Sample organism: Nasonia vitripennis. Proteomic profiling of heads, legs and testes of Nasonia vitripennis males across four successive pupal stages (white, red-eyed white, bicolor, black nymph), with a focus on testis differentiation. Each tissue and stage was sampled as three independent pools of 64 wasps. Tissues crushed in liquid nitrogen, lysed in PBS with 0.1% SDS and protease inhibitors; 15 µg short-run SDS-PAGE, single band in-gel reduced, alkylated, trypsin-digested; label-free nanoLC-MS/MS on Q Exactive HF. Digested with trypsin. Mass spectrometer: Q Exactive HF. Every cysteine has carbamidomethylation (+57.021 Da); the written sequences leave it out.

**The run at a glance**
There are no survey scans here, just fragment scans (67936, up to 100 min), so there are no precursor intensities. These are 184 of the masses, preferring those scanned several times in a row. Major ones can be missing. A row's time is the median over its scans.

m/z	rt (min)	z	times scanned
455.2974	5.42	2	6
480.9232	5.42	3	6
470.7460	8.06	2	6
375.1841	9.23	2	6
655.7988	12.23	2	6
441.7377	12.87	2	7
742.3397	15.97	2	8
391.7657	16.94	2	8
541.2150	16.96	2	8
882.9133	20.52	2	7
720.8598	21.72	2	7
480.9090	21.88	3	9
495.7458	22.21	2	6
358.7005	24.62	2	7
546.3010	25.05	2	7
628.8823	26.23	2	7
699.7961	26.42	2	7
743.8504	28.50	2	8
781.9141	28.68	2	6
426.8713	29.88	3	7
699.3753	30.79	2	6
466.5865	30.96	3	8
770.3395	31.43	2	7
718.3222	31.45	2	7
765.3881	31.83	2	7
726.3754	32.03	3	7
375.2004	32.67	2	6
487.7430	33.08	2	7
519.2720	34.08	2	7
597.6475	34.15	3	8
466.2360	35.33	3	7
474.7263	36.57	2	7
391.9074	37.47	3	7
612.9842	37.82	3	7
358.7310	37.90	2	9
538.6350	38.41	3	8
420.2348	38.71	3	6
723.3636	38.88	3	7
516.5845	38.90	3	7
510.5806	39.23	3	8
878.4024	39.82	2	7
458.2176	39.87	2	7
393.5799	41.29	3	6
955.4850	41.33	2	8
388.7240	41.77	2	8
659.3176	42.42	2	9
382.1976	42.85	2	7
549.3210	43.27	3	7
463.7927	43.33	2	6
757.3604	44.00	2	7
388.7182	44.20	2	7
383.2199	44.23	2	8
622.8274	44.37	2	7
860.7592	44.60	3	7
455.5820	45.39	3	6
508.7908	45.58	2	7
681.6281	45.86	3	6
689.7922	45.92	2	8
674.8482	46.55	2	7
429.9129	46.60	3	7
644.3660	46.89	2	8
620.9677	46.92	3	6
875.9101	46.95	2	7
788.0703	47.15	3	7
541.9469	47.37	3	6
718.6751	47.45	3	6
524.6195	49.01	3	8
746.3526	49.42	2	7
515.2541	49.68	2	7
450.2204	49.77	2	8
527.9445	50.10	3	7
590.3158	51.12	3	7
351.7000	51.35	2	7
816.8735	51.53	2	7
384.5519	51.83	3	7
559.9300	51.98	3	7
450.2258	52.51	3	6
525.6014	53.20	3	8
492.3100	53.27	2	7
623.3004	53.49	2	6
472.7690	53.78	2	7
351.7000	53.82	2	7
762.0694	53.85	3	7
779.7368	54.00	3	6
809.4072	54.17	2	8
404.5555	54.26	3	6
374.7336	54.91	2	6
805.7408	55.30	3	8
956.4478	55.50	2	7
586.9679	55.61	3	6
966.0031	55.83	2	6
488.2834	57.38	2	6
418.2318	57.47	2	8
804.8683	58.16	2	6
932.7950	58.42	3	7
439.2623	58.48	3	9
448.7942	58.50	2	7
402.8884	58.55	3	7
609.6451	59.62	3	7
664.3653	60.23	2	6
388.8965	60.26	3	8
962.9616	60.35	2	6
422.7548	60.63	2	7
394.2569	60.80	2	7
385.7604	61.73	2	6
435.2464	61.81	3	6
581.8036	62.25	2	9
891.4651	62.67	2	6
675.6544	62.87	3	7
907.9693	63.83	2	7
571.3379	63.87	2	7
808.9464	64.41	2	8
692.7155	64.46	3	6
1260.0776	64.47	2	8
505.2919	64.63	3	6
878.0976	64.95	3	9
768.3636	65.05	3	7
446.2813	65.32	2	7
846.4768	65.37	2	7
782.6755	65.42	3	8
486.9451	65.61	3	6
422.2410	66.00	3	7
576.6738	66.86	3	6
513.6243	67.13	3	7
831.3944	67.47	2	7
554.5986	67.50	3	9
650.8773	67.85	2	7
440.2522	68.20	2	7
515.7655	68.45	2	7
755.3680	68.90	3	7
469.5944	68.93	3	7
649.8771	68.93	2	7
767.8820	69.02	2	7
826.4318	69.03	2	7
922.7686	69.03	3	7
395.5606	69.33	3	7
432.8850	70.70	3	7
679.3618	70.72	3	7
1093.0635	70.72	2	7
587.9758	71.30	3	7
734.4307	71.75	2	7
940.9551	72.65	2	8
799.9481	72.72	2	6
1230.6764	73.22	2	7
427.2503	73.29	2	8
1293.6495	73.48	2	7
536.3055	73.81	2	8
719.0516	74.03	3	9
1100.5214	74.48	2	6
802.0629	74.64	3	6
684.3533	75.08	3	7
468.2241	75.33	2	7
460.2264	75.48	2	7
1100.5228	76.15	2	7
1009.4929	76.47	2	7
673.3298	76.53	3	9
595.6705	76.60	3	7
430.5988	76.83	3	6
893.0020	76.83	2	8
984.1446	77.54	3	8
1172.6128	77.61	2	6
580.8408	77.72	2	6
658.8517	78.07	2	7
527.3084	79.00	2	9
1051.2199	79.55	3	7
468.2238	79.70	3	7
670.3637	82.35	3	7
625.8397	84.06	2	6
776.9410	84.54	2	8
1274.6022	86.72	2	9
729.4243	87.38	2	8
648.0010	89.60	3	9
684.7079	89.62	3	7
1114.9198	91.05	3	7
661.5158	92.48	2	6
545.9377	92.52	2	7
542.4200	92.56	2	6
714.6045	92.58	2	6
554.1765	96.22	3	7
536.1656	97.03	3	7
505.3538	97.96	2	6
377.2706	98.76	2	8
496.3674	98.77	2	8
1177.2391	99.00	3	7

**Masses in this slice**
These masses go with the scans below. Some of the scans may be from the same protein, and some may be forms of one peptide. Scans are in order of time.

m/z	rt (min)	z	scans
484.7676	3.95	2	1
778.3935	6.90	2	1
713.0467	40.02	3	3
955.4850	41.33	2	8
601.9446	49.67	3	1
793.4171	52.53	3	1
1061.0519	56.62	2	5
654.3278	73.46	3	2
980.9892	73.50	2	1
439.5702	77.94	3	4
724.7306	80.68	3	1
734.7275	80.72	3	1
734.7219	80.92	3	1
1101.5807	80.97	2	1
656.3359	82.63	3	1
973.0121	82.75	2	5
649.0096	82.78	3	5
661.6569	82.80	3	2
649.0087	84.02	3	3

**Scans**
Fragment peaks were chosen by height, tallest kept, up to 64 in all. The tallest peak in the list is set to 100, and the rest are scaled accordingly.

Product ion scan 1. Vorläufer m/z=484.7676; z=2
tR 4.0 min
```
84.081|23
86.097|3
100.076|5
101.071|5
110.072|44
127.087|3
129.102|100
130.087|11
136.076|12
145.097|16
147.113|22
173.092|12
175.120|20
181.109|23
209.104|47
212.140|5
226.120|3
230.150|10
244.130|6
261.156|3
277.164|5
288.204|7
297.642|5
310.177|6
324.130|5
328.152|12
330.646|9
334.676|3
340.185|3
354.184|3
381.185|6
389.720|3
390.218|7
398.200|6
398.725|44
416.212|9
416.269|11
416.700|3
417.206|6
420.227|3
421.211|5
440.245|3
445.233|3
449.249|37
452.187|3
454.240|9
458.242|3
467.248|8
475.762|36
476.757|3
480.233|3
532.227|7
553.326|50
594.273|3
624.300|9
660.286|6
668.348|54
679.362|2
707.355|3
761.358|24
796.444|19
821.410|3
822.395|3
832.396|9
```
Candidates:
- ATKDHQIR (99%)
Peak annotations: 175.120 is y1 +R; 288.204 is y2 +I; 553.326 is y4 +HQ; 277.164 is y4++; 668.348 is y5 +D; 334.676 is y5++; 796.444 is y6 +K; 398.725 is y6++; 449.249 is y7++ +T; 173.092 is b2 +AT; 416.212 is b4 +KD; 389.720 is y6-H2O++; 440.245 is y7-H2O++; 398.200 is b4-H2O; 145.097 is a2; 475.762 is prec-H2O++; 212.140 is int TK-H2O; 230.150 is int TK; 244.130 is int KD; 381.185 is int KDH; 84.081 is imm K-NH3; 86.097 is imm L/I; 101.071 is imm Q; 110.072 is imm H
Likely co-fragmented peptide: HAHADQYK [z=2] - 147.113 is y1; 209.104 is b2; 310.177 is y2; 532.227 is b5; 624.300 is y5; 660.286 is b6; 761.358 is y6; 832.396 is y7

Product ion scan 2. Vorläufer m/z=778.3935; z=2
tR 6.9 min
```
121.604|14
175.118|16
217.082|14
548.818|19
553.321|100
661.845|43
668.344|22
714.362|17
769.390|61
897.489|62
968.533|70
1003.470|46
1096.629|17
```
Compared with scan 1, the neutral mass is about 587.25 Da heavier. Shared peaks include scan 1's y1, y4 and y5. Shifted by that mass: scan 1's b4 to 1003.470 (b9 here).
Candidates:
- SEQDKATKDHQIR (99%)
Peak annotations: 175.118 is y1 +R; 553.321 is y4 +HQI; 668.344 is y5 +D; 897.489 is y7 +TK; 968.533 is y8 +A; 1096.629 is y9 +K; 548.818 is y9++; 217.082 is b2 +SE; 1003.470 is b9; 661.845 is y11-NH3++; 769.390 is prec-H2O++

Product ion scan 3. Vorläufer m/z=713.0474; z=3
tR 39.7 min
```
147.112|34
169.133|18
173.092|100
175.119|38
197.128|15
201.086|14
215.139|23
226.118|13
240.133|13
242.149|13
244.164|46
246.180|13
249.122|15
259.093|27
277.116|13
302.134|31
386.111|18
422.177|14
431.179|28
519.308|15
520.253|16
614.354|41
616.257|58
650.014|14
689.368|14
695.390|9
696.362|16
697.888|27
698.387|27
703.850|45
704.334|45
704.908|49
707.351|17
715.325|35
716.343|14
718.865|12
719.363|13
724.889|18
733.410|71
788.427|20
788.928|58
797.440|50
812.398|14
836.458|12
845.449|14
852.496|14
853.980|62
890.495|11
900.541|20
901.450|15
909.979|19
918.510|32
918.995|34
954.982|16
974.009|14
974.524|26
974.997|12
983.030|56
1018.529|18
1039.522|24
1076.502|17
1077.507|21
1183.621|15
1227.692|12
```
Candidates:
- TAEELQAAEDKVNHLNKVK (99%)
Peak annotations: 147.112 is y1 +K; 246.180 is y2 +V; 852.496 is y7; 697.888 is y12++; 733.410 is y13++ +A; 797.440 is y14++ +Q; 853.980 is y15++ +L; 918.510 is y16++ +E; 983.030 is y17++ +E; 1018.529 is y18++ +A; 173.092 is b2 +TA; 302.134 is b3 +E; 431.179 is b4 +E; 689.368 is y12-NH3++; 724.889 is y13-NH3++; 788.427 is y14-H2O++; 788.928 is y14-NH3++; 909.979 is y16-NH3++; 974.009 is y17-H2O++; 201.086 is int AE; 242.149 is int LQ; 259.093 is int EE; 698.387 is y12++ isotope

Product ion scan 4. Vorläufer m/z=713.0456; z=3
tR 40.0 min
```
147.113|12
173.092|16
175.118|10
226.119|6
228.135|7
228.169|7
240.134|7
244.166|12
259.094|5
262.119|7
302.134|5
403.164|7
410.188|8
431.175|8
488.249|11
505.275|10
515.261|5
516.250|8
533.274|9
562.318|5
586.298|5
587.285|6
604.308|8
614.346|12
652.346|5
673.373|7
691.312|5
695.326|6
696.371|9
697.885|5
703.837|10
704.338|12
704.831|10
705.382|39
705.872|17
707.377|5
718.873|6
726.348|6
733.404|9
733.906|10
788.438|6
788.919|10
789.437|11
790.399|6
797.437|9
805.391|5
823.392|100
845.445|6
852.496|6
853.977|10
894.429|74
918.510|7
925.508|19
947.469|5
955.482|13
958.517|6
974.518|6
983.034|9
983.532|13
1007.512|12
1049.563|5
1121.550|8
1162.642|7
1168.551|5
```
The same precursor as scan 3 and at about the same time. Recurring here: that scan's y1, y7, y12++, y13++, y14++, y15++, y16++ and y17++.
Candidates:
- TAEELQAAEDKVNHLNKVK (90%)
Peak annotations: 147.113 is y1 +K; 852.496 is y7; 697.885 is y12++; 733.404 is y13++ +A; 797.437 is y14++ +Q; 853.977 is y15++ +L; 918.510 is y16++ +E; 983.034 is y17++ +E; 173.092 is b2 +TA; 302.134 is b3 +E; 431.175 is b4 +E; 228.169 is y2-H2O; 788.438 is y14-H2O++; 788.919 is y14-NH3++; 974.518 is y17-NH3++; 1168.551 is b11-H2O; 707.377 is prec-NH3+++; 733.906 is y13++ isotope; 983.532 is y17++ isotope

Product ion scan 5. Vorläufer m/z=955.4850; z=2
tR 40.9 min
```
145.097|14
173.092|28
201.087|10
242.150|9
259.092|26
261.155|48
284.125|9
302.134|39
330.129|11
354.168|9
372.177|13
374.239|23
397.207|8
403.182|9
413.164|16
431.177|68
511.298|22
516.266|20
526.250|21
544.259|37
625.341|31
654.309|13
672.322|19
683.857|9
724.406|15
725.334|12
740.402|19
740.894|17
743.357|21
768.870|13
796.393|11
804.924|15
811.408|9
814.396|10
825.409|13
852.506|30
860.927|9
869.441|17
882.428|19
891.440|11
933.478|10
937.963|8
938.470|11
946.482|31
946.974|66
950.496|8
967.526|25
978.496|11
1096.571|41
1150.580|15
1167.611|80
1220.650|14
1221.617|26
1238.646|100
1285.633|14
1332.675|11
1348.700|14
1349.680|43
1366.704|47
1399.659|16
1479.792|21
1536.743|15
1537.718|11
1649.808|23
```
Against scan 4, this peptide measures about 227.16 Da lighter. Recurring here: that scan's b2, b3 and b4. Moved by the same mass, divided by the ion's charge: scan 4's y7 to 625.341 (y5 here), y14++ to 683.857 (y12++ here), y15++ to 740.402 (y13++ here), y16++ to 804.924 (y14++ here), y17++ to 869.441 (y15++ here).
Candidates:
- TAEELQAAEDKVNHLNK (99%)
Peak annotations: 261.155 is y2 +NK; 374.239 is y3 +L; 511.298 is y4 +H; 625.341 is y5 +N; 724.406 is y6 +V; 852.506 is y7 +K; 967.526 is y8 +D; 1096.571 is y9 +E; 1167.611 is y10 +A; 1238.646 is y11 +A; 1366.704 is y12 +Q; 683.857 is y12++; 1479.792 is y13 +L; 740.402 is y13++; 804.924 is y14++ +E; 869.441 is y15++ +E; 173.092 is b2 +TA; 302.134 is b3 +E; 431.177 is b4 +E; 544.259 is b5 +L; 672.322 is b6 +Q; 743.357 is b7 +A; 814.396 is b8 +A; 1285.633 is b12; 1399.659 is b13 +N; 1536.743 is b14 +H; 768.870 is b14++; 1649.808 is b15 +L; 825.409 is b15++; 882.428 is b16++ +N; 950.496 is y8-NH3; 1150.580 is y10-NH3; 1220.650 is y11-H2O; 1221.617 is y11-NH3; 1348.700 is y12-H2O; 1349.680 is y12-NH3; 860.927 is y15-NH3++; 284.125 is b3-H2O; 413.164 is b4-H2O; 526.250 is b5-H2O; 654.309 is b6-H2O; 145.097 is a2; 403.182 is a4; 516.266 is a5; 946.482 is prec-H2O++; 946.974 is prec-NH3++; 201.087 is int AE; 242.150 is int LQ; 259.092 is int EE; 330.129 is int AEE; 354.168 is int EEL-H2O; 372.177 is int EEL

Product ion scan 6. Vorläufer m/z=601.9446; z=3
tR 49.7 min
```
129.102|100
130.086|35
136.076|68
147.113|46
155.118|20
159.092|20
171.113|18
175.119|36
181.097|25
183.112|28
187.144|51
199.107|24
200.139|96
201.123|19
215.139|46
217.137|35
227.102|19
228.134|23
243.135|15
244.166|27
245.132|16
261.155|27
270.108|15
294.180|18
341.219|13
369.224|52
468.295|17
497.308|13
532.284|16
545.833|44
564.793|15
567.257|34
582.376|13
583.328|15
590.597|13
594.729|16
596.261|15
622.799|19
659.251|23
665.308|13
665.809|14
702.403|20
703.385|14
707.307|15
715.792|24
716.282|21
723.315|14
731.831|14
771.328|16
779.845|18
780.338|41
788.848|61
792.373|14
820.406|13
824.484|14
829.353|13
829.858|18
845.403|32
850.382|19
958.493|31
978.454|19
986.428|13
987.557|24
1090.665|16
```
Candidates:
- NLNDEIAHQDELINK, carrying a calcium ion in place of two protons (+37.947 Da) at an undetermined site (90%)
Peak annotations: 147.113 is y1 +K; 261.155 is y2 +N; 244.166 is y4++ +LI; 731.831 is y12++; 788.848 is y13++ +N; 845.403 is y14++ +L; 228.134 is b2 +NL; 594.729 is b10++; 659.251 is b11++ +E; 715.792 is b12++ +L; 829.353 is b14++ +IN; 129.102 is y1-H2O; 130.086 is y1-NH3; 665.308 is y11-H2O++; 665.809 is y11-NH3++; 723.315 is y12-NH3++; 779.845 is y13-H2O++; 780.338 is y13-NH3++; 200.139 is a2; 596.261 is prec-NH3+++; 341.219 is int LIN; 829.858 is b14++ isotope

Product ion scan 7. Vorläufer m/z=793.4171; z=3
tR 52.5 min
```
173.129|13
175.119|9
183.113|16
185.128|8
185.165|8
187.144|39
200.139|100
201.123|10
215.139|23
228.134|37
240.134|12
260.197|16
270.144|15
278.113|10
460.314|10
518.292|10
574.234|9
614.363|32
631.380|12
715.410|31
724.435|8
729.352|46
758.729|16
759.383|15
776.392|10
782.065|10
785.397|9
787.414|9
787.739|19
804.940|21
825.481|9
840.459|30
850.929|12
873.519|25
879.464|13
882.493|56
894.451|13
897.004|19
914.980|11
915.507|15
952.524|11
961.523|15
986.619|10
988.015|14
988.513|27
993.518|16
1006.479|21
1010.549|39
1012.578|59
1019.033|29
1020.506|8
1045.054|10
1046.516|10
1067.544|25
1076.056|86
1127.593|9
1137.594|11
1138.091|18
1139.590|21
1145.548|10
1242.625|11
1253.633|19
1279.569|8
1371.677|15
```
Against scan 6, this peptide measures about 574.42 Da heavier. Shared peaks include that scan's b2. Moved by the same mass, divided by the ion's charge: that scan's y12++ to 1019.033 (y17++ here), y13++ to 1076.056 (y18++ here).
Candidates:
- NLNDEIAHQDELINKLNKEK (99%)
Peak annotations: 518.292 is y4; 631.380 is y5 +L; 873.519 is y7 +NK; 804.940 is y13++; 840.459 is y14++ +A; 897.004 is y15++ +I; 961.523 is y16++ +E; 1019.033 is y17++ +D; 1076.056 is y18++ +N; 228.134 is b2 +NL; 1279.569 is b11; 988.015 is b17++; 952.524 is y16-H2O++; 1067.544 is y18-NH3++; 200.139 is a2; 787.414 is prec-H2O+++; 787.739 is prec-NH3+++; 988.513 is b17++ isotope

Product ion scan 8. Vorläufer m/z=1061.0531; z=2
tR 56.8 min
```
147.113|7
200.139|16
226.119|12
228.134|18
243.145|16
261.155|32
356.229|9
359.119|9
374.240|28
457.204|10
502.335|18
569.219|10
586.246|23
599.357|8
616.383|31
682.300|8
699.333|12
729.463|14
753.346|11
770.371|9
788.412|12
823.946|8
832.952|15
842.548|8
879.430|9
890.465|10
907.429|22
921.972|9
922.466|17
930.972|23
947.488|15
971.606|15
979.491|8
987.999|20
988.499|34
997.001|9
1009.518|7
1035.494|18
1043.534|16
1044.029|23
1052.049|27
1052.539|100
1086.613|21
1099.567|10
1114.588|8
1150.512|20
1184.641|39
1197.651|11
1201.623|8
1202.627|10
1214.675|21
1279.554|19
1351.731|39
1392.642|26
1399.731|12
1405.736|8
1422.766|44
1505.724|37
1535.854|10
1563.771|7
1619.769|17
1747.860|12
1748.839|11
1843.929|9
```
Relative to scan 7, the neutral mass is about 257.14 Da lighter. Shared peaks include scan 7's b2, b11 and b17++. Moved by the same mass, divided by the ion's charge: scan 7's y4 to 261.155 (y2 here), y5 to 374.240 (y3 here), y7 to 616.383 (y5 here), y16++ to 832.952 (y14++ here), y17++ to 890.465 (y15++ here).
Candidates:
- NLNDEIAHQDELINKLNK (99%)
Peak annotations: 147.113 is y1 +K; 261.155 is y2 +N; 374.240 is y3 +L; 502.335 is y4 +K; 616.383 is y5 +N; 729.463 is y6 +I; 842.548 is y7 +L; 1086.613 is y9 +DE; 1214.675 is y10 +Q; 1351.731 is y11 +H; 1422.766 is y12 +A; 1535.854 is y13 +I; 832.952 is y14++ +E; 890.465 is y15++ +D; 947.488 is y16++ +N; 228.134 is b2 +NL; 457.204 is b4 +ND; 586.246 is b5 +E; 699.333 is b6 +I; 770.371 is b7 +A; 907.429 is b8 +H; 1035.494 is b9 +Q; 1150.512 is b10 +D; 1279.554 is b11 +E; 1392.642 is b12 +L; 1505.724 is b13 +I; 1619.769 is b14 +N; 1747.860 is b15 +K; 930.972 is b16++ +L; 987.999 is b17++ +N; 243.145 is y2-H2O; 356.229 is y3-H2O; 599.357 is y5-NH3; 1197.651 is y10-NH3; 1405.736 is y12-NH3; 823.946 is y14-H2O++; 569.219 is b5-NH3; 682.300 is b6-NH3; 753.346 is b7-NH3; 1843.929 is b16-NH3; 921.972 is b16-H2O++; 922.466 is b16-NH3++; 979.491 is b17-NH3++; 200.139 is a2; 879.430 is a8; 1052.049 is prec-H2O++; 1052.539 is prec-NH3++; 359.119 is int NDE; 988.499 is b17++ isotope

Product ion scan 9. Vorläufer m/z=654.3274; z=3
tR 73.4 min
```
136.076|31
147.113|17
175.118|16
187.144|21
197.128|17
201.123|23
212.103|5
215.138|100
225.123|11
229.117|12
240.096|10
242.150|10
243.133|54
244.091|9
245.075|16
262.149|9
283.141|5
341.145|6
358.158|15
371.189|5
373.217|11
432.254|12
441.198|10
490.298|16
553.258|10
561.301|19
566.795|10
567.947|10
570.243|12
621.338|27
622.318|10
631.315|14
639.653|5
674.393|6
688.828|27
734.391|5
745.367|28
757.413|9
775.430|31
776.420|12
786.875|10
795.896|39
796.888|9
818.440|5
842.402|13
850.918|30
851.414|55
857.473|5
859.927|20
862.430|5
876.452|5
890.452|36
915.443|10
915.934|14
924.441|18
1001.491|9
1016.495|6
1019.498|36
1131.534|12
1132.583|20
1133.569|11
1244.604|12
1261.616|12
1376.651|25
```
Candidates:
- LEQTLDELEDTLEREK (99%)
Peak annotations: 147.113 is y1 +K; 432.254 is y3 +RE; 561.301 is y4 +E; 775.430 is y6 +TL; 890.452 is y7 +D; 1019.498 is y8 +E; 1132.583 is y9 +L; 566.795 is y9++; 1261.616 is y10 +E; 631.315 is y10++; 1376.651 is y11 +D; 688.828 is y11++; 745.367 is y12++ +L; 795.896 is y13++ +T; 859.927 is y14++ +Q; 924.441 is y15++ +E; 243.133 is b2 +LE; 371.189 is b3 +Q; 757.413 is y6-H2O; 1001.491 is y8-H2O; 1244.604 is y10-NH3; 622.318 is y10-H2O++; 850.918 is y14-H2O++; 851.414 is y14-NH3++; 915.443 is y15-H2O++; 915.934 is y15-NH3++; 225.123 is b2-H2O; 215.138 is a2; 201.123 is int LD-CO; 229.117 is int LD; 245.075 is int DE; 358.158 is int LDE

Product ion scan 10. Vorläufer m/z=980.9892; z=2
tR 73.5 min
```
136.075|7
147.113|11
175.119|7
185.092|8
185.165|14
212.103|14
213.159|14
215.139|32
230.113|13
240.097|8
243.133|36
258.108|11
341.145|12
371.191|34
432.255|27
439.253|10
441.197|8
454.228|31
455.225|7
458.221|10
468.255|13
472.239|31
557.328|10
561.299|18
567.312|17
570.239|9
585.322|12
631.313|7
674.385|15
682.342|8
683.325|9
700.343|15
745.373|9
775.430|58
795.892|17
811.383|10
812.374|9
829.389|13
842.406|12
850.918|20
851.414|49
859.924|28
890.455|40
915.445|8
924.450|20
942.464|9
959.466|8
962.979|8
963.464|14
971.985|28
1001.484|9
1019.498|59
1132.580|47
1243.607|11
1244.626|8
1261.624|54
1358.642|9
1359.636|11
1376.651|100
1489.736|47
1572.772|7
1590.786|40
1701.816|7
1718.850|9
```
Same neutral mass as scan 9, at another charge and at about the same time. Recurring here: that scan's y9, y10, y10++, y11, y12++, y13++, y14++ and y15++.
Candidates:
- LEQTLDELEDTLEREK (99%)
Peak annotations: 147.113 is y1 +K; 432.255 is y3 +RE; 561.299 is y4 +E; 674.385 is y5 +L; 775.430 is y6 +T; 890.455 is y7 +D; 1019.498 is y8 +E; 1132.580 is y9 +L; 1261.624 is y10 +E; 631.313 is y10++; 1376.651 is y11 +D; 1489.736 is y12 +L; 745.373 is y12++; 1590.786 is y13 +T; 795.892 is y13++; 1718.850 is y14 +Q; 859.924 is y14++; 924.450 is y15++ +E; 243.133 is b2 +LE; 371.191 is b3 +Q; 472.239 is b4 +T; 585.322 is b5 +L; 700.343 is b6 +D; 829.389 is b7 +E; 1001.484 is y8-H2O; 1243.607 is y10-H2O; 1358.642 is y11-H2O; 1359.636 is y11-NH3; 1572.772 is y13-H2O; 1701.816 is y14-NH3; 850.918 is y14-H2O++; 851.414 is y14-NH3++; 915.445 is y15-H2O++; 454.228 is b4-H2O; 567.312 is b5-H2O; 682.342 is b6-H2O; 683.325 is b6-NH3; 811.383 is b7-H2O; 215.139 is a2; 557.328 is a5; 971.985 is prec-H2O++; 212.103 is int QT-H2O; 230.113 is int QT; 240.097 is int EQ-H2O; 258.108 is int EQ; 458.221 is int QTLD

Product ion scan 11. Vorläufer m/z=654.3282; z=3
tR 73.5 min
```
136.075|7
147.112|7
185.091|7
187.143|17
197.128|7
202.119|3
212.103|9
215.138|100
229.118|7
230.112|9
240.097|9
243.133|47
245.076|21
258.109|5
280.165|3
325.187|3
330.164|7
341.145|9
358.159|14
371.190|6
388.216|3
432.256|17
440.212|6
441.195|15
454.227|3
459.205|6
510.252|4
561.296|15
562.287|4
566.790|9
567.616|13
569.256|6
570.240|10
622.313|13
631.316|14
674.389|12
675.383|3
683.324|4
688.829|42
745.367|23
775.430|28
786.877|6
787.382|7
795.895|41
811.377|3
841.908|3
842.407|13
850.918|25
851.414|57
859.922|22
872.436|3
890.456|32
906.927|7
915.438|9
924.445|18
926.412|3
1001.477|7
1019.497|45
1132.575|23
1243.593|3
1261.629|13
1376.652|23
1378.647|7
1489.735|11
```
Same neutral mass as scan 10, at another charge and at about the same time. The peaks in common include scan 10's y10, y10++, y11, y12, y12++, y13++, y14++ and y15++.
Candidates:
- LEQTLDELEDTLEREK (99%)
Peak annotations: 147.112 is y1 +K; 432.256 is y3 +RE; 561.296 is y4 +E; 674.389 is y5 +L; 775.430 is y6 +T; 388.216 is y6++; 890.456 is y7 +D; 1019.497 is y8 +E; 510.252 is y8++; 1132.575 is y9 +L; 566.790 is y9++; 1261.629 is y10 +E; 631.316 is y10++; 1376.652 is y11 +D; 688.829 is y11++; 1489.735 is y12 +L; 745.367 is y12++; 795.895 is y13++ +T; 859.922 is y14++ +Q; 924.445 is y15++ +E; 243.133 is b2 +LE; 371.190 is b3 +Q; 872.436 is y7-H2O; 1001.477 is y8-H2O; 622.313 is y10-H2O++; 787.382 is y13-NH3++; 850.918 is y14-H2O++; 851.414 is y14-NH3++; 915.438 is y15-H2O++; 454.227 is b4-H2O; 683.324 is b6-NH3; 811.377 is b7-H2O; 215.138 is a2; 202.119 is int QT-CO; 212.103 is int QT-H2O; 229.118 is int LD; 230.112 is int QT; 240.097 is int EQ-H2O; 245.076 is int DE; 258.109 is int EQ; 330.164 is int TLD; 358.159 is int LDE; 459.205 is int TLDE

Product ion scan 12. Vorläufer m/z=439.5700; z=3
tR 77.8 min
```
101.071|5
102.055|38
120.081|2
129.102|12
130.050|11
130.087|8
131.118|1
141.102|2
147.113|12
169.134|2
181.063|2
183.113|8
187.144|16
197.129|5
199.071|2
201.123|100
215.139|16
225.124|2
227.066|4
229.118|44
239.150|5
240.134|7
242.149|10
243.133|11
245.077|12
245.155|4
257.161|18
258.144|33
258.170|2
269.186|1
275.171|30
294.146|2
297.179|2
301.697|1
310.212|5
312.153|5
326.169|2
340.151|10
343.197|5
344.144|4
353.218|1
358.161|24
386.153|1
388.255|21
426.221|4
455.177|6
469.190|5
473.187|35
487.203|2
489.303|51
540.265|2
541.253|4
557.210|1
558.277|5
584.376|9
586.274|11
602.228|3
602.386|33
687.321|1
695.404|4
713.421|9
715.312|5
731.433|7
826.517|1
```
Candidates:
- DLEDLELTIQK (99%)
Peak annotations: 147.113 is y1 +K; 275.171 is y2 +Q; 388.255 is y3 +I; 489.303 is y4 +T; 245.155 is y4++; 602.386 is y5 +L; 301.697 is y5++; 731.433 is y6 +E; 229.118 is b2 +DL; 358.161 is b3 +E; 473.187 is b4 +D; 586.274 is b5 +L; 715.312 is b6 +E; 129.102 is y1-H2O; 130.087 is y1-NH3; 257.161 is y2-H2O; 258.144 is y2-NH3; 584.376 is y5-H2O; 713.421 is y6-H2O; 340.151 is b3-H2O; 455.177 is b4-H2O; 201.123 is a2; 558.277 is a5; 687.321 is a6; 187.144 is int LT-CO; 197.129 is int LT-H2O; 215.139 is int LT; 225.124 is int LE-H2O; 227.066 is int ED-H2O; 242.149 is int IQ; 243.133 is int LE; 245.077 is int ED; 343.197 is int TIQ; 487.203 is int EDLE; 101.071 is imm Q; 102.055 is imm E

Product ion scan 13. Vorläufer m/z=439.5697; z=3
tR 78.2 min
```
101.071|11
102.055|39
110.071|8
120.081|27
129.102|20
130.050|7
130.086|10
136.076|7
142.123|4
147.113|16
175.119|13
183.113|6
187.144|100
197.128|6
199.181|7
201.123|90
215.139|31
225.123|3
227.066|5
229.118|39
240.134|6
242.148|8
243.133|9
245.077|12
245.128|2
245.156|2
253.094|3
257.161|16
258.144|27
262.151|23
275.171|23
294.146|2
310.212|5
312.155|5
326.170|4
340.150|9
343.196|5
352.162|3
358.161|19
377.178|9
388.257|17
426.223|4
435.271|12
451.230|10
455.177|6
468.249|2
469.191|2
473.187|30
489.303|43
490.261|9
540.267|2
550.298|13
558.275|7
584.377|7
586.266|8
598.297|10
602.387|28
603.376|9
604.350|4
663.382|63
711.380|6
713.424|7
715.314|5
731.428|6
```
Same precursor as scan 12 and at about the same time. The peaks in common include that scan's b6, y1, y2, y3, y4, y4++, y5 and y6.
Candidates:
- DLEDLELTIQK (99%)
Peak annotations: 147.113 is y1 +K; 275.171 is y2 +Q; 388.257 is y3 +I; 489.303 is y4 +T; 245.156 is y4++; 602.387 is y5 +L; 731.428 is y6 +E; 229.118 is b2 +DL; 358.161 is b3 +E; 473.187 is b4 +D; 586.266 is b5 +L; 715.314 is b6 +E; 129.102 is y1-H2O; 130.086 is y1-NH3; 257.161 is y2-H2O; 258.144 is y2-NH3; 584.377 is y5-H2O; 713.424 is y6-H2O; 340.150 is b3-H2O; 455.177 is b4-H2O; 201.123 is a2; 558.275 is a5; 187.144 is int LT-CO; 197.128 is int LT-H2O; 215.139 is int LT; 225.123 is int LE-H2O; 227.066 is int ED-H2O; 242.148 is int IQ; 243.133 is int LE; 245.077 is int ED; 343.196 is int TIQ; 101.071 is imm Q; 102.055 is imm E

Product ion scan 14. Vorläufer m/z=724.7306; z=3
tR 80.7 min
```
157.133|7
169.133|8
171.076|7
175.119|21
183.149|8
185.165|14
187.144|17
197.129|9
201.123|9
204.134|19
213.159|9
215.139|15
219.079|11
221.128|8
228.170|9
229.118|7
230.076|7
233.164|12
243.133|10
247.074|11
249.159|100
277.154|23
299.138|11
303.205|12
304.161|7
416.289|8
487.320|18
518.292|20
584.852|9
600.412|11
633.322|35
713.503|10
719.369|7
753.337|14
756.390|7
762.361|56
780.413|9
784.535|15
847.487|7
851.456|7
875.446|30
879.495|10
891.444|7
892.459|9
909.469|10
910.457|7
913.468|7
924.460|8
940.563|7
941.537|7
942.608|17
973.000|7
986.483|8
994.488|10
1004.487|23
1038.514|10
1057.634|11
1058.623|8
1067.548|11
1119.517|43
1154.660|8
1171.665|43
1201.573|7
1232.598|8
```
Candidates:
- VKLKLEQTLDELEDTLER (99%)
Peak annotations: 175.119 is y1 +R; 304.161 is y2 +E; 518.292 is y4 +TL; 633.322 is y5 +D; 762.361 is y6 +E; 875.446 is y7 +L; 1004.487 is y8 +E; 1119.517 is y9 +D; 1232.598 is y10 +L; 973.000 is y16++; 228.170 is b2 +VK; 584.852 is b10++; 986.483 is y8-H2O

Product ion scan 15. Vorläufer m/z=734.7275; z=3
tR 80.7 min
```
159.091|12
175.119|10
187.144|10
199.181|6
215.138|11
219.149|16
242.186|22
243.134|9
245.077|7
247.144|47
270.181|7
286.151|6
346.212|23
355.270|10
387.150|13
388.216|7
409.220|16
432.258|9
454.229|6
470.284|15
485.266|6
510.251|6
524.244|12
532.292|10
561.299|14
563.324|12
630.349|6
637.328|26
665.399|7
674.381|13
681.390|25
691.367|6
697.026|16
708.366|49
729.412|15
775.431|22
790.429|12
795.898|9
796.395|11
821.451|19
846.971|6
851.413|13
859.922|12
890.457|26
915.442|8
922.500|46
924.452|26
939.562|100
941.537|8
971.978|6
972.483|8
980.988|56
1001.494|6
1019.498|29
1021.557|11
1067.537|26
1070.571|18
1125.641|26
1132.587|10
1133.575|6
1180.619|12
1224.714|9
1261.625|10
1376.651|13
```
Relative to scan 10, this peptide measures about 241.20 Da heavier. Shared peaks include that scan's y7, y8, y9, y10, y11, y13++, y14++ and y15++. Shifted by that mass: that scan's b6 to 941.537 (b8 here), b7 to 1070.571 (b9 here).
Candidates:
- LKLEQTLDELEDTLEREK (90%)
Peak annotations: 432.258 is y3 +REK; 561.299 is y4 +E; 674.381 is y5 +L; 775.431 is y6 +T; 388.216 is y6++; 890.457 is y7 +D; 1019.498 is y8 +E; 510.251 is y8++; 1132.587 is y9 +L; 1261.625 is y10 +E; 1376.651 is y11 +D; 795.898 is y13++ +TL; 859.922 is y14++ +Q; 924.452 is y15++ +E; 980.988 is y16++ +L; 697.026 is y17+++ +K; 242.186 is b2 +LK; 355.270 is b3 +L; 941.537 is b8; 1070.571 is b9 +E; 1001.494 is y8-H2O; 851.413 is y14-NH3++; 915.442 is y15-H2O++; 971.978 is y16-H2O++; 972.483 is y16-NH3++; 796.395 is y13++ isotope

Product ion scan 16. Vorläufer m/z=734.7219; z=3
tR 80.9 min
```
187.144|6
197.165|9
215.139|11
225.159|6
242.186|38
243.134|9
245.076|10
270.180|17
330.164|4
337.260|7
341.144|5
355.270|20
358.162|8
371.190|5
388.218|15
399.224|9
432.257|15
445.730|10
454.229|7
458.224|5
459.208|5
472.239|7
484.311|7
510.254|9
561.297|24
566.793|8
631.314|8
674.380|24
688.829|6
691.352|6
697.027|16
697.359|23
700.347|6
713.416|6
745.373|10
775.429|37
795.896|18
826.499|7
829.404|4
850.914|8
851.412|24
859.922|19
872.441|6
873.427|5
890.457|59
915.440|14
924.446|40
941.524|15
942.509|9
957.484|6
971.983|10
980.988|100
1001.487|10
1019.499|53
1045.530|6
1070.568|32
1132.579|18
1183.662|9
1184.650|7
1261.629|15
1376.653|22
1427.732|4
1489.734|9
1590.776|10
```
Same precursor as scan 15 and at about the same time. Shared peaks include that scan's y9, y10, y11, y13++, y14++, y15++, y16++ and y17+++.
Candidates:
- LKLEQTLDELEDTLEREK (99%)
Peak annotations: 432.257 is y3 +REK; 561.297 is y4 +E; 674.380 is y5 +L; 775.429 is y6 +T; 388.218 is y6++; 890.457 is y7 +D; 445.730 is y7++; 1019.499 is y8 +E; 510.254 is y8++; 1132.579 is y9 +L; 566.793 is y9++; 1261.629 is y10 +E; 631.314 is y10++; 1376.653 is y11 +D; 688.829 is y11++; 1489.734 is y12 +L; 745.373 is y12++; 1590.776 is y13 +T; 795.896 is y13++; 859.922 is y14++ +Q; 924.446 is y15++ +E; 980.988 is y16++ +L; 697.027 is y17+++ +K; 242.186 is b2 +LK; 355.270 is b3 +L; 484.311 is b4 +E; 713.416 is b6 +QT; 826.499 is b7 +L; 941.524 is b8 +D; 1070.568 is b9 +E; 1183.662 is b10 +L; 1427.732 is b12 +ED; 872.441 is y7-H2O; 873.427 is y7-NH3; 1001.487 is y8-H2O; 850.914 is y14-H2O++; 851.412 is y14-NH3++; 915.440 is y15-H2O++; 971.983 is y16-H2O++; 225.159 is b2-NH3; 337.260 is b3-H2O; 187.144 is int TL-CO; 215.139 is int TL; 243.134 is int LE; 245.076 is int DE; 330.164 is int TLD; 358.162 is int LDE; 371.190 is int LEQ; 458.224 is int QTLD; 459.208 is int TLDE; 472.239 is int LEQT; 697.359 is y17+++ isotope

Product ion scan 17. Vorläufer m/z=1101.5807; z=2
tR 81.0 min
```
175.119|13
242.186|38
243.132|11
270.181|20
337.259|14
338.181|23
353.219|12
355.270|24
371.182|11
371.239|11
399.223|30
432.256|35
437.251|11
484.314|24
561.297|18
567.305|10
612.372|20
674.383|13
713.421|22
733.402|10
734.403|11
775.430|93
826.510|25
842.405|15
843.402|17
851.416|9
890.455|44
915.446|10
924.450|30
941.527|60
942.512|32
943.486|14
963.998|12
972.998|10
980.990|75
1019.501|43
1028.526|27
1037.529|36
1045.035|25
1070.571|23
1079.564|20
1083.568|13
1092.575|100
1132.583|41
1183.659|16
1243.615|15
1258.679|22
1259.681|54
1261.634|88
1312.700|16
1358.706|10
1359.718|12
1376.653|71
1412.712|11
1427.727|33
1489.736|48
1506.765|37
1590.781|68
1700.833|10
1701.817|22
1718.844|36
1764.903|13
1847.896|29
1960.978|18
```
Same neutral mass as scan 16, in a different charge state and at about the same time. The peaks in common include scan 16's y8, y9, y10, y11, y12, y13, y15++ and y16++.
Candidates:
- LKLEQTLDELEDTLEREK (99%)
Peak annotations: 432.256 is y3 +REK; 561.297 is y4 +E; 674.383 is y5 +L; 775.430 is y6 +T; 890.455 is y7 +D; 1019.501 is y8 +E; 1132.583 is y9 +L; 1261.634 is y10 +E; 1376.653 is y11 +D; 1489.736 is y12 +L; 1590.781 is y13 +T; 1718.844 is y14 +Q; 1847.896 is y15 +E; 924.450 is y15++; 1960.978 is y16 +L; 980.990 is y16++; 1045.035 is y17++ +K; 242.186 is b2 +LK; 355.270 is b3 +L; 484.314 is b4 +E; 612.372 is b5 +Q; 713.421 is b6 +T; 826.510 is b7 +L; 941.527 is b8 +D; 1070.571 is b9 +E; 1183.659 is b10 +L; 1312.700 is b11 +E; 1427.727 is b12 +D; 963.998 is b16++; 1028.526 is b17++ +E; 1243.615 is y10-H2O; 1700.833 is y14-H2O; 1701.817 is y14-NH3; 851.416 is y14-NH3++; 915.446 is y15-H2O++; 337.259 is b3-H2O; 1092.575 is prec-H2O++; 243.132 is int LE

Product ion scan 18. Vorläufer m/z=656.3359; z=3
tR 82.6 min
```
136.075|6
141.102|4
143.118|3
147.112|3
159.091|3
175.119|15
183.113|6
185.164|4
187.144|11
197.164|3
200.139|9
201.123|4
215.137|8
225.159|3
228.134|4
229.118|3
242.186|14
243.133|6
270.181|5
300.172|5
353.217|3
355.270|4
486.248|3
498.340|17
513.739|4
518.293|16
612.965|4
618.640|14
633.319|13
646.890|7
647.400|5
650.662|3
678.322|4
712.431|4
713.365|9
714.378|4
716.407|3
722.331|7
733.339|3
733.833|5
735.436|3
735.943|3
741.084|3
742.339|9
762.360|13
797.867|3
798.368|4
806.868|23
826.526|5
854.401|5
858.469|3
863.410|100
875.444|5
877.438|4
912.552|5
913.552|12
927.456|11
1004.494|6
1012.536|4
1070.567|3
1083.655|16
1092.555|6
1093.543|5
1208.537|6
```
Relative to scan 14, this peptide measures about 205.18 Da lighter. Recurring here: scan 14's y1, y4, y5, y6, y7 and y8.
Candidates:
- LKLEQTLDELEDTLER, carrying a sodium ion in place of a proton (+21.982 Da) at an undetermined site (90%)
Peak annotations: 175.119 is y1 +R; 518.293 is y4 +TLE; 633.319 is y5 +D; 762.360 is y6 +E; 875.444 is y7 +L; 1004.494 is y8 +E; 678.322 is y11++ +TLD[Cation:Na]; 742.339 is y12++ +Q; 806.868 is y13++ +E; 863.410 is y14++ +L; 927.456 is y15++ +K; 618.640 is y15+++; 242.186 is b2 +LK; 355.270 is b3 +L; 1092.555 is b9; 733.339 is y12-H2O++; 733.833 is y12-NH3++; 797.867 is y13-H2O++; 854.401 is y14-H2O++; 225.159 is b2-NH3; 650.662 is prec-NH3+++; 187.144 is int TL-CO; 215.137 is int TL; 243.133 is int LE; 798.368 is y13-H2O++ isotope

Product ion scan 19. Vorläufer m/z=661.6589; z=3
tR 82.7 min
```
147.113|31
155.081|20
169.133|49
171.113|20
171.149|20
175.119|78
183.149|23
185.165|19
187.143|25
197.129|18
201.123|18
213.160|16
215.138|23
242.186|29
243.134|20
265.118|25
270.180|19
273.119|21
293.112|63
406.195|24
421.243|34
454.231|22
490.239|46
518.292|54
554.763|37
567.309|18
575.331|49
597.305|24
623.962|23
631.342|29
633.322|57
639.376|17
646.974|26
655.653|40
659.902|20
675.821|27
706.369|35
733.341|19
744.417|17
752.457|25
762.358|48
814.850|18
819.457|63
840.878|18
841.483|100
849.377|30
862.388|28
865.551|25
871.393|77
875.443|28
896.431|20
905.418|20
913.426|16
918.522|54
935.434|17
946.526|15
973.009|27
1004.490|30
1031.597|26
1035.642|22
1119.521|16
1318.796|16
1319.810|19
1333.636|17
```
Relative to scan 18, the neutral mass is about 15.97 Da heavier. Recurring here: scan 18's b2, y1, y4, y5, y6, y7 and y8. Shifted by that mass, divided by the ion's charge: scan 18's y13++ to 814.850, y14++ to 871.393, y15++ to 935.434, y15+++ to 623.962.
Candidates:
- LKLEQTLDELEDTLER + a calcium ion in place of two protons (+37.947 Da) (site open) (90%)
Peak annotations: 175.119 is y1 +R; 518.292 is y4 +TLE; 633.322 is y5 +D; 762.358 is y6 +E; 875.443 is y7 +L; 1004.490 is y8 +E; 1119.521 is y9 +D; 1333.636 is y11 +TL; 814.850 is y13++ +E[Cation:Ca]Q; 871.393 is y14++ +L; 935.434 is y15++ +K; 623.962 is y15+++; 242.186 is b2 +LK; 490.239 is b8++; 554.763 is b9++ +E; 675.821 is b11++ +LE; 733.341 is b12++ +D; 862.388 is y14-H2O++; 169.133 is b3-H2O++; 655.653 is prec-H2O+++

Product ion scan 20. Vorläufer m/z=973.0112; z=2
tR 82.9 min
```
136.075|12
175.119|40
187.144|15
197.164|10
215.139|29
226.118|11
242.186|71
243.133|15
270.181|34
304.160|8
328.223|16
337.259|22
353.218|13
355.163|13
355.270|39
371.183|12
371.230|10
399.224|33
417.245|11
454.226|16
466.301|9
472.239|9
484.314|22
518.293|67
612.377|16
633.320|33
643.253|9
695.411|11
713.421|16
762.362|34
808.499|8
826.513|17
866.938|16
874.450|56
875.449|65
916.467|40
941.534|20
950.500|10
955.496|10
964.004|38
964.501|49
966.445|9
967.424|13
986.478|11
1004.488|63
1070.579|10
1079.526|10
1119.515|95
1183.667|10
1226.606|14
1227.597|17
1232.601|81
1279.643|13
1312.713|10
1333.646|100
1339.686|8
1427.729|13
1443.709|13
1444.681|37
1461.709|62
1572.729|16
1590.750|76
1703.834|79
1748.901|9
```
Against scan 18, this peptide measures about 21.98 Da lighter. Shared peaks include that scan's b2, b3, y1, y4, y5, y6, y7 and y8. Shifted by that mass, divided by the ion's charge: that scan's b9 to 1070.579, y15++ to 916.467.
Candidates:
- LKLEQTLDELEDTLER (99%)
Peak annotations: 175.119 is y1 +R; 304.160 is y2 +E; 417.245 is y3 +L; 518.293 is y4 +T; 633.320 is y5 +D; 762.362 is y6 +E; 875.449 is y7 +L; 1004.488 is y8 +E; 1119.515 is y9 +D; 1232.601 is y10 +L; 1333.646 is y11 +T; 1461.709 is y12 +Q; 1590.750 is y13 +E; 1703.834 is y14 +L; 916.467 is y15++ +K; 242.186 is b2 +LK; 355.270 is b3 +L; 484.314 is b4 +E; 612.377 is b5 +Q; 713.421 is b6 +T; 826.513 is b7 +L; 941.534 is b8 +D; 1070.579 is b9 +E; 1183.667 is b10 +L; 1312.713 is b11 +E; 1427.729 is b12 +D; 986.478 is y8-H2O; 1443.709 is y12-H2O; 1444.681 is y12-NH3; 1572.729 is y13-H2O; 337.259 is b3-H2O; 466.301 is b4-H2O; 695.411 is b6-H2O; 808.499 is b7-H2O; 964.004 is prec-H2O++; 964.501 is prec-NH3++; 187.144 is int TL-CO; 215.139 is int TL; 243.133 is int LE; 353.218 is int KLE-H2O; 371.230 is int KLE; 472.239 is int LEQT

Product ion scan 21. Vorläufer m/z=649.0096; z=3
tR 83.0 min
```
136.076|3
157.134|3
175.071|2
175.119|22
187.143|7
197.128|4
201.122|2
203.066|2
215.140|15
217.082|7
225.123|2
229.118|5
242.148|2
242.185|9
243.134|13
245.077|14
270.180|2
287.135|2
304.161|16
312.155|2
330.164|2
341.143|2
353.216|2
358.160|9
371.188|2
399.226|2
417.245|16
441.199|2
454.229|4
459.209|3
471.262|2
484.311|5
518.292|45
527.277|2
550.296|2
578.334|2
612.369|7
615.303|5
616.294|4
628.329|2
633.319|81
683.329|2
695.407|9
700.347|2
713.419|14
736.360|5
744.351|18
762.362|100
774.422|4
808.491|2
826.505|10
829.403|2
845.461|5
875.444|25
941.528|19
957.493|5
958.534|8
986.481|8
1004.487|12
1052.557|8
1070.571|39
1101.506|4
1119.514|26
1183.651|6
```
The same neutral mass as scan 20, in a different charge state and at about the same time. Recurring here: scan 20's y2, y3, y4, y5, y6, y7, y8 and y9.
Candidates:
- LKLEQTLDELEDTLER (99%)
Peak annotations: 175.119 is y1 +R; 304.161 is y2 +E; 417.245 is y3 +L; 518.292 is y4 +T; 633.319 is y5 +D; 762.362 is y6 +E; 875.444 is y7 +L; 1004.487 is y8 +E; 1119.514 is y9 +D; 242.185 is b2 +LK; 484.311 is b4 +LE; 612.369 is b5 +Q; 713.419 is b6 +T; 826.505 is b7 +L; 941.528 is b8 +D; 471.262 is b8++; 1070.571 is b9 +E; 1183.651 is b10 +L; 287.135 is y2-NH3; 615.303 is y5-H2O; 616.294 is y5-NH3; 744.351 is y6-H2O; 986.481 is y8-H2O; 1101.506 is y9-H2O; 695.407 is b6-H2O; 808.491 is b7-H2O; 1052.557 is b9-H2O; 527.277 is b9-NH3++; 187.143 is int TL-CO; 197.128 is int TL-H2O; 201.122 is int LD-CO; 215.140 is int TL; 217.082 is int DT; 225.123 is int LE-H2O; 229.118 is int LD; 243.134 is int LE; 245.077 is int DE; 312.155 is int TLD-H2O; 330.164 is int TLD; 358.160 is int LDE; 459.209 is int TLDE

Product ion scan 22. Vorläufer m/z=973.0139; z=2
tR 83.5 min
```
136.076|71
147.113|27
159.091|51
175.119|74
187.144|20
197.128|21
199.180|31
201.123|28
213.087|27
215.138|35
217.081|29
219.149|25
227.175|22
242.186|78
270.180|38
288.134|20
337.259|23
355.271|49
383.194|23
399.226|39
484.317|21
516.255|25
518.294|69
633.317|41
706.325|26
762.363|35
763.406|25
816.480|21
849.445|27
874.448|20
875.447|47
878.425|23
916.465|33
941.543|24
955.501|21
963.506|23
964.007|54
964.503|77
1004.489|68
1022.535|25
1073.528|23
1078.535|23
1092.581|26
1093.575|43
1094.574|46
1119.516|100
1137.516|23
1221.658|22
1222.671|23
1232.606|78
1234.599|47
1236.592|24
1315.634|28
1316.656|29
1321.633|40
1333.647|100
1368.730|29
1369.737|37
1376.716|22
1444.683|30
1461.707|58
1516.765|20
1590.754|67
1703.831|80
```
Same precursor as scan 20. The peaks in common include scan 20's y8, y9, y10, y11, y12, y13, y14 and y15++.
Candidates:
- LKLEQTLDELEDTLER (99%)
Peak annotations: 175.119 is y1 +R; 518.294 is y4 +TLE; 633.317 is y5 +D; 762.363 is y6 +E; 875.447 is y7 +L; 1004.489 is y8 +E; 1119.516 is y9 +D; 1232.606 is y10 +L; 1333.647 is y11 +T; 1461.707 is y12 +Q; 1590.754 is y13 +E; 1703.831 is y14 +L; 916.465 is y15++ +K; 242.186 is b2 +LK; 355.271 is b3 +L; 484.317 is b4 +E; 1315.634 is y11-H2O; 1444.683 is y12-NH3; 337.259 is b3-H2O; 964.007 is prec-H2O++; 964.503 is prec-NH3++; 187.144 is int TL-CO; 197.128 is int TL-H2O; 215.138 is int TL; 217.081 is int DT

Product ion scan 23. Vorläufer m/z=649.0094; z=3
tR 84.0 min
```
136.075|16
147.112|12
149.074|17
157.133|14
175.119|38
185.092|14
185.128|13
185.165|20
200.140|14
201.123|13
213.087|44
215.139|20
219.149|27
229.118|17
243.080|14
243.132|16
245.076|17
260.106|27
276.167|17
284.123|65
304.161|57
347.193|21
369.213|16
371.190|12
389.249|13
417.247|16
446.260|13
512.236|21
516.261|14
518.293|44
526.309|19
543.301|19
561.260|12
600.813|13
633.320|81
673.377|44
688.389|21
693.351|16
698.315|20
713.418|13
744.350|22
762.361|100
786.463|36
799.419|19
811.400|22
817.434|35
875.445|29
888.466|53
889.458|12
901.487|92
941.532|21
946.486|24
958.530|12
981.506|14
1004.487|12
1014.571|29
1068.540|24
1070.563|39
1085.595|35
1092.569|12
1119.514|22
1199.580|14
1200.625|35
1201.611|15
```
The same precursor as scan 21. Shared peaks include that scan's y2, y3, y4, y5, y6, y7, y8 and y9.
Candidates:
- LKLEQTLDELEDTLER (99%)
Peak annotations: 175.119 is y1 +R; 304.161 is y2 +E; 417.247 is y3 +L; 518.293 is y4 +T; 633.320 is y5 +D; 762.361 is y6 +E; 875.445 is y7 +L; 1004.487 is y8 +E; 1119.514 is y9 +D; 713.418 is b6; 941.532 is b8 +LD; 1070.563 is b9 +E; 744.350 is y6-H2O; 371.190 is int LEQ
Likely co-fragmented peptide: MQAALDLMSGILHAADER [z=3] - 260.106 is b2; 561.260 is y5; 698.315 is y6; 811.400 is y7; 981.506 is y9; 1068.540 is y10; 1199.580 is y11

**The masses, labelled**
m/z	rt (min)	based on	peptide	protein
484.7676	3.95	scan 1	ATKDHQIR	Myosin heavy chain, muscle (A0A7M7QTN5)
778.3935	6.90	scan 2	SEQDKATKDHQIR	Myosin heavy chain, muscle (A0A7M7QTN5)
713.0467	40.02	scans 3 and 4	TAEELQAAEDKVNHLNKVK	Myosin heavy chain, muscle (A0A7M7QTN5)
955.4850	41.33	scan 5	TAEELQAAEDKVNHLNK	Myosin heavy chain, muscle (A0A7M7QTN5)
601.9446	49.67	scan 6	NLNDEIAHQDELINK + a calcium ion in place of two protons (+37.947 Da) (site open)	Myosin heavy chain, muscle (A0A7M7QTN5)
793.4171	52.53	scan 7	NLNDEIAHQDELINKLNKEK	Myosin heavy chain, muscle (A0A7M7QTN5)
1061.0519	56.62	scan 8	NLNDEIAHQDELINKLNK	Myosin heavy chain, muscle (A0A7M7QTN5)
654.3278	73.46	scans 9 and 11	LEQTLDELEDTLEREK	Myosin heavy chain, muscle (A0A7M7QTN5)
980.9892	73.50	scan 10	LEQTLDELEDTLEREK	Myosin heavy chain, muscle (A0A7M7QTN5)
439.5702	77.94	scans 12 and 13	DLEDLELTIQK	Myosin heavy chain, muscle (A0A7M7QTN5)
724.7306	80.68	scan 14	VKLKLEQTLDELEDTLER	Myosin heavy chain, muscle (A0A7M7QTN5)
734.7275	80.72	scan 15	LKLEQTLDELEDTLEREK	Myosin heavy chain, muscle (A0A7M7QTN5)
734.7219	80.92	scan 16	LKLEQTLDELEDTLEREK	Myosin heavy chain, muscle (A0A7M7QTN5)
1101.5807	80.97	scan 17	LKLEQTLDELEDTLEREK	Myosin heavy chain, muscle (A0A7M7QTN5)
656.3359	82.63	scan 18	LKLEQTLDELEDTLER + a sodium ion in place of a proton (+21.982 Da) (site open)	Myosin heavy chain, muscle (A0A7M7QTN5)
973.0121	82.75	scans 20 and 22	LKLEQTLDELEDTLER	Myosin heavy chain, muscle (A0A7M7QTN5)
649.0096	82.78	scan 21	LKLEQTLDELEDTLER	Myosin heavy chain, muscle (A0A7M7QTN5)
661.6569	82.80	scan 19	LKLEQTLDELEDTLER with a calcium ion in place of two protons (+37.947 Da); the site is not settled	Myosin heavy chain, muscle (A0A7M7QTN5)
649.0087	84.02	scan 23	LKLEQTLDELEDTLER	Myosin heavy chain, muscle (A0A7M7QTN5)

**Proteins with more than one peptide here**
- Scans 1, 2, 3, 4, 5, 6, 7, 8, 9, 10, 11, 12, 13, 14, 15, 16, 17, 18, 19, 20, 21, 22 and 23: 12 peptides of Myosin heavy chain, muscle (A0A7M7QTN5). These scans cover residues 955-998 and 1008-1044 of its 1965 residues.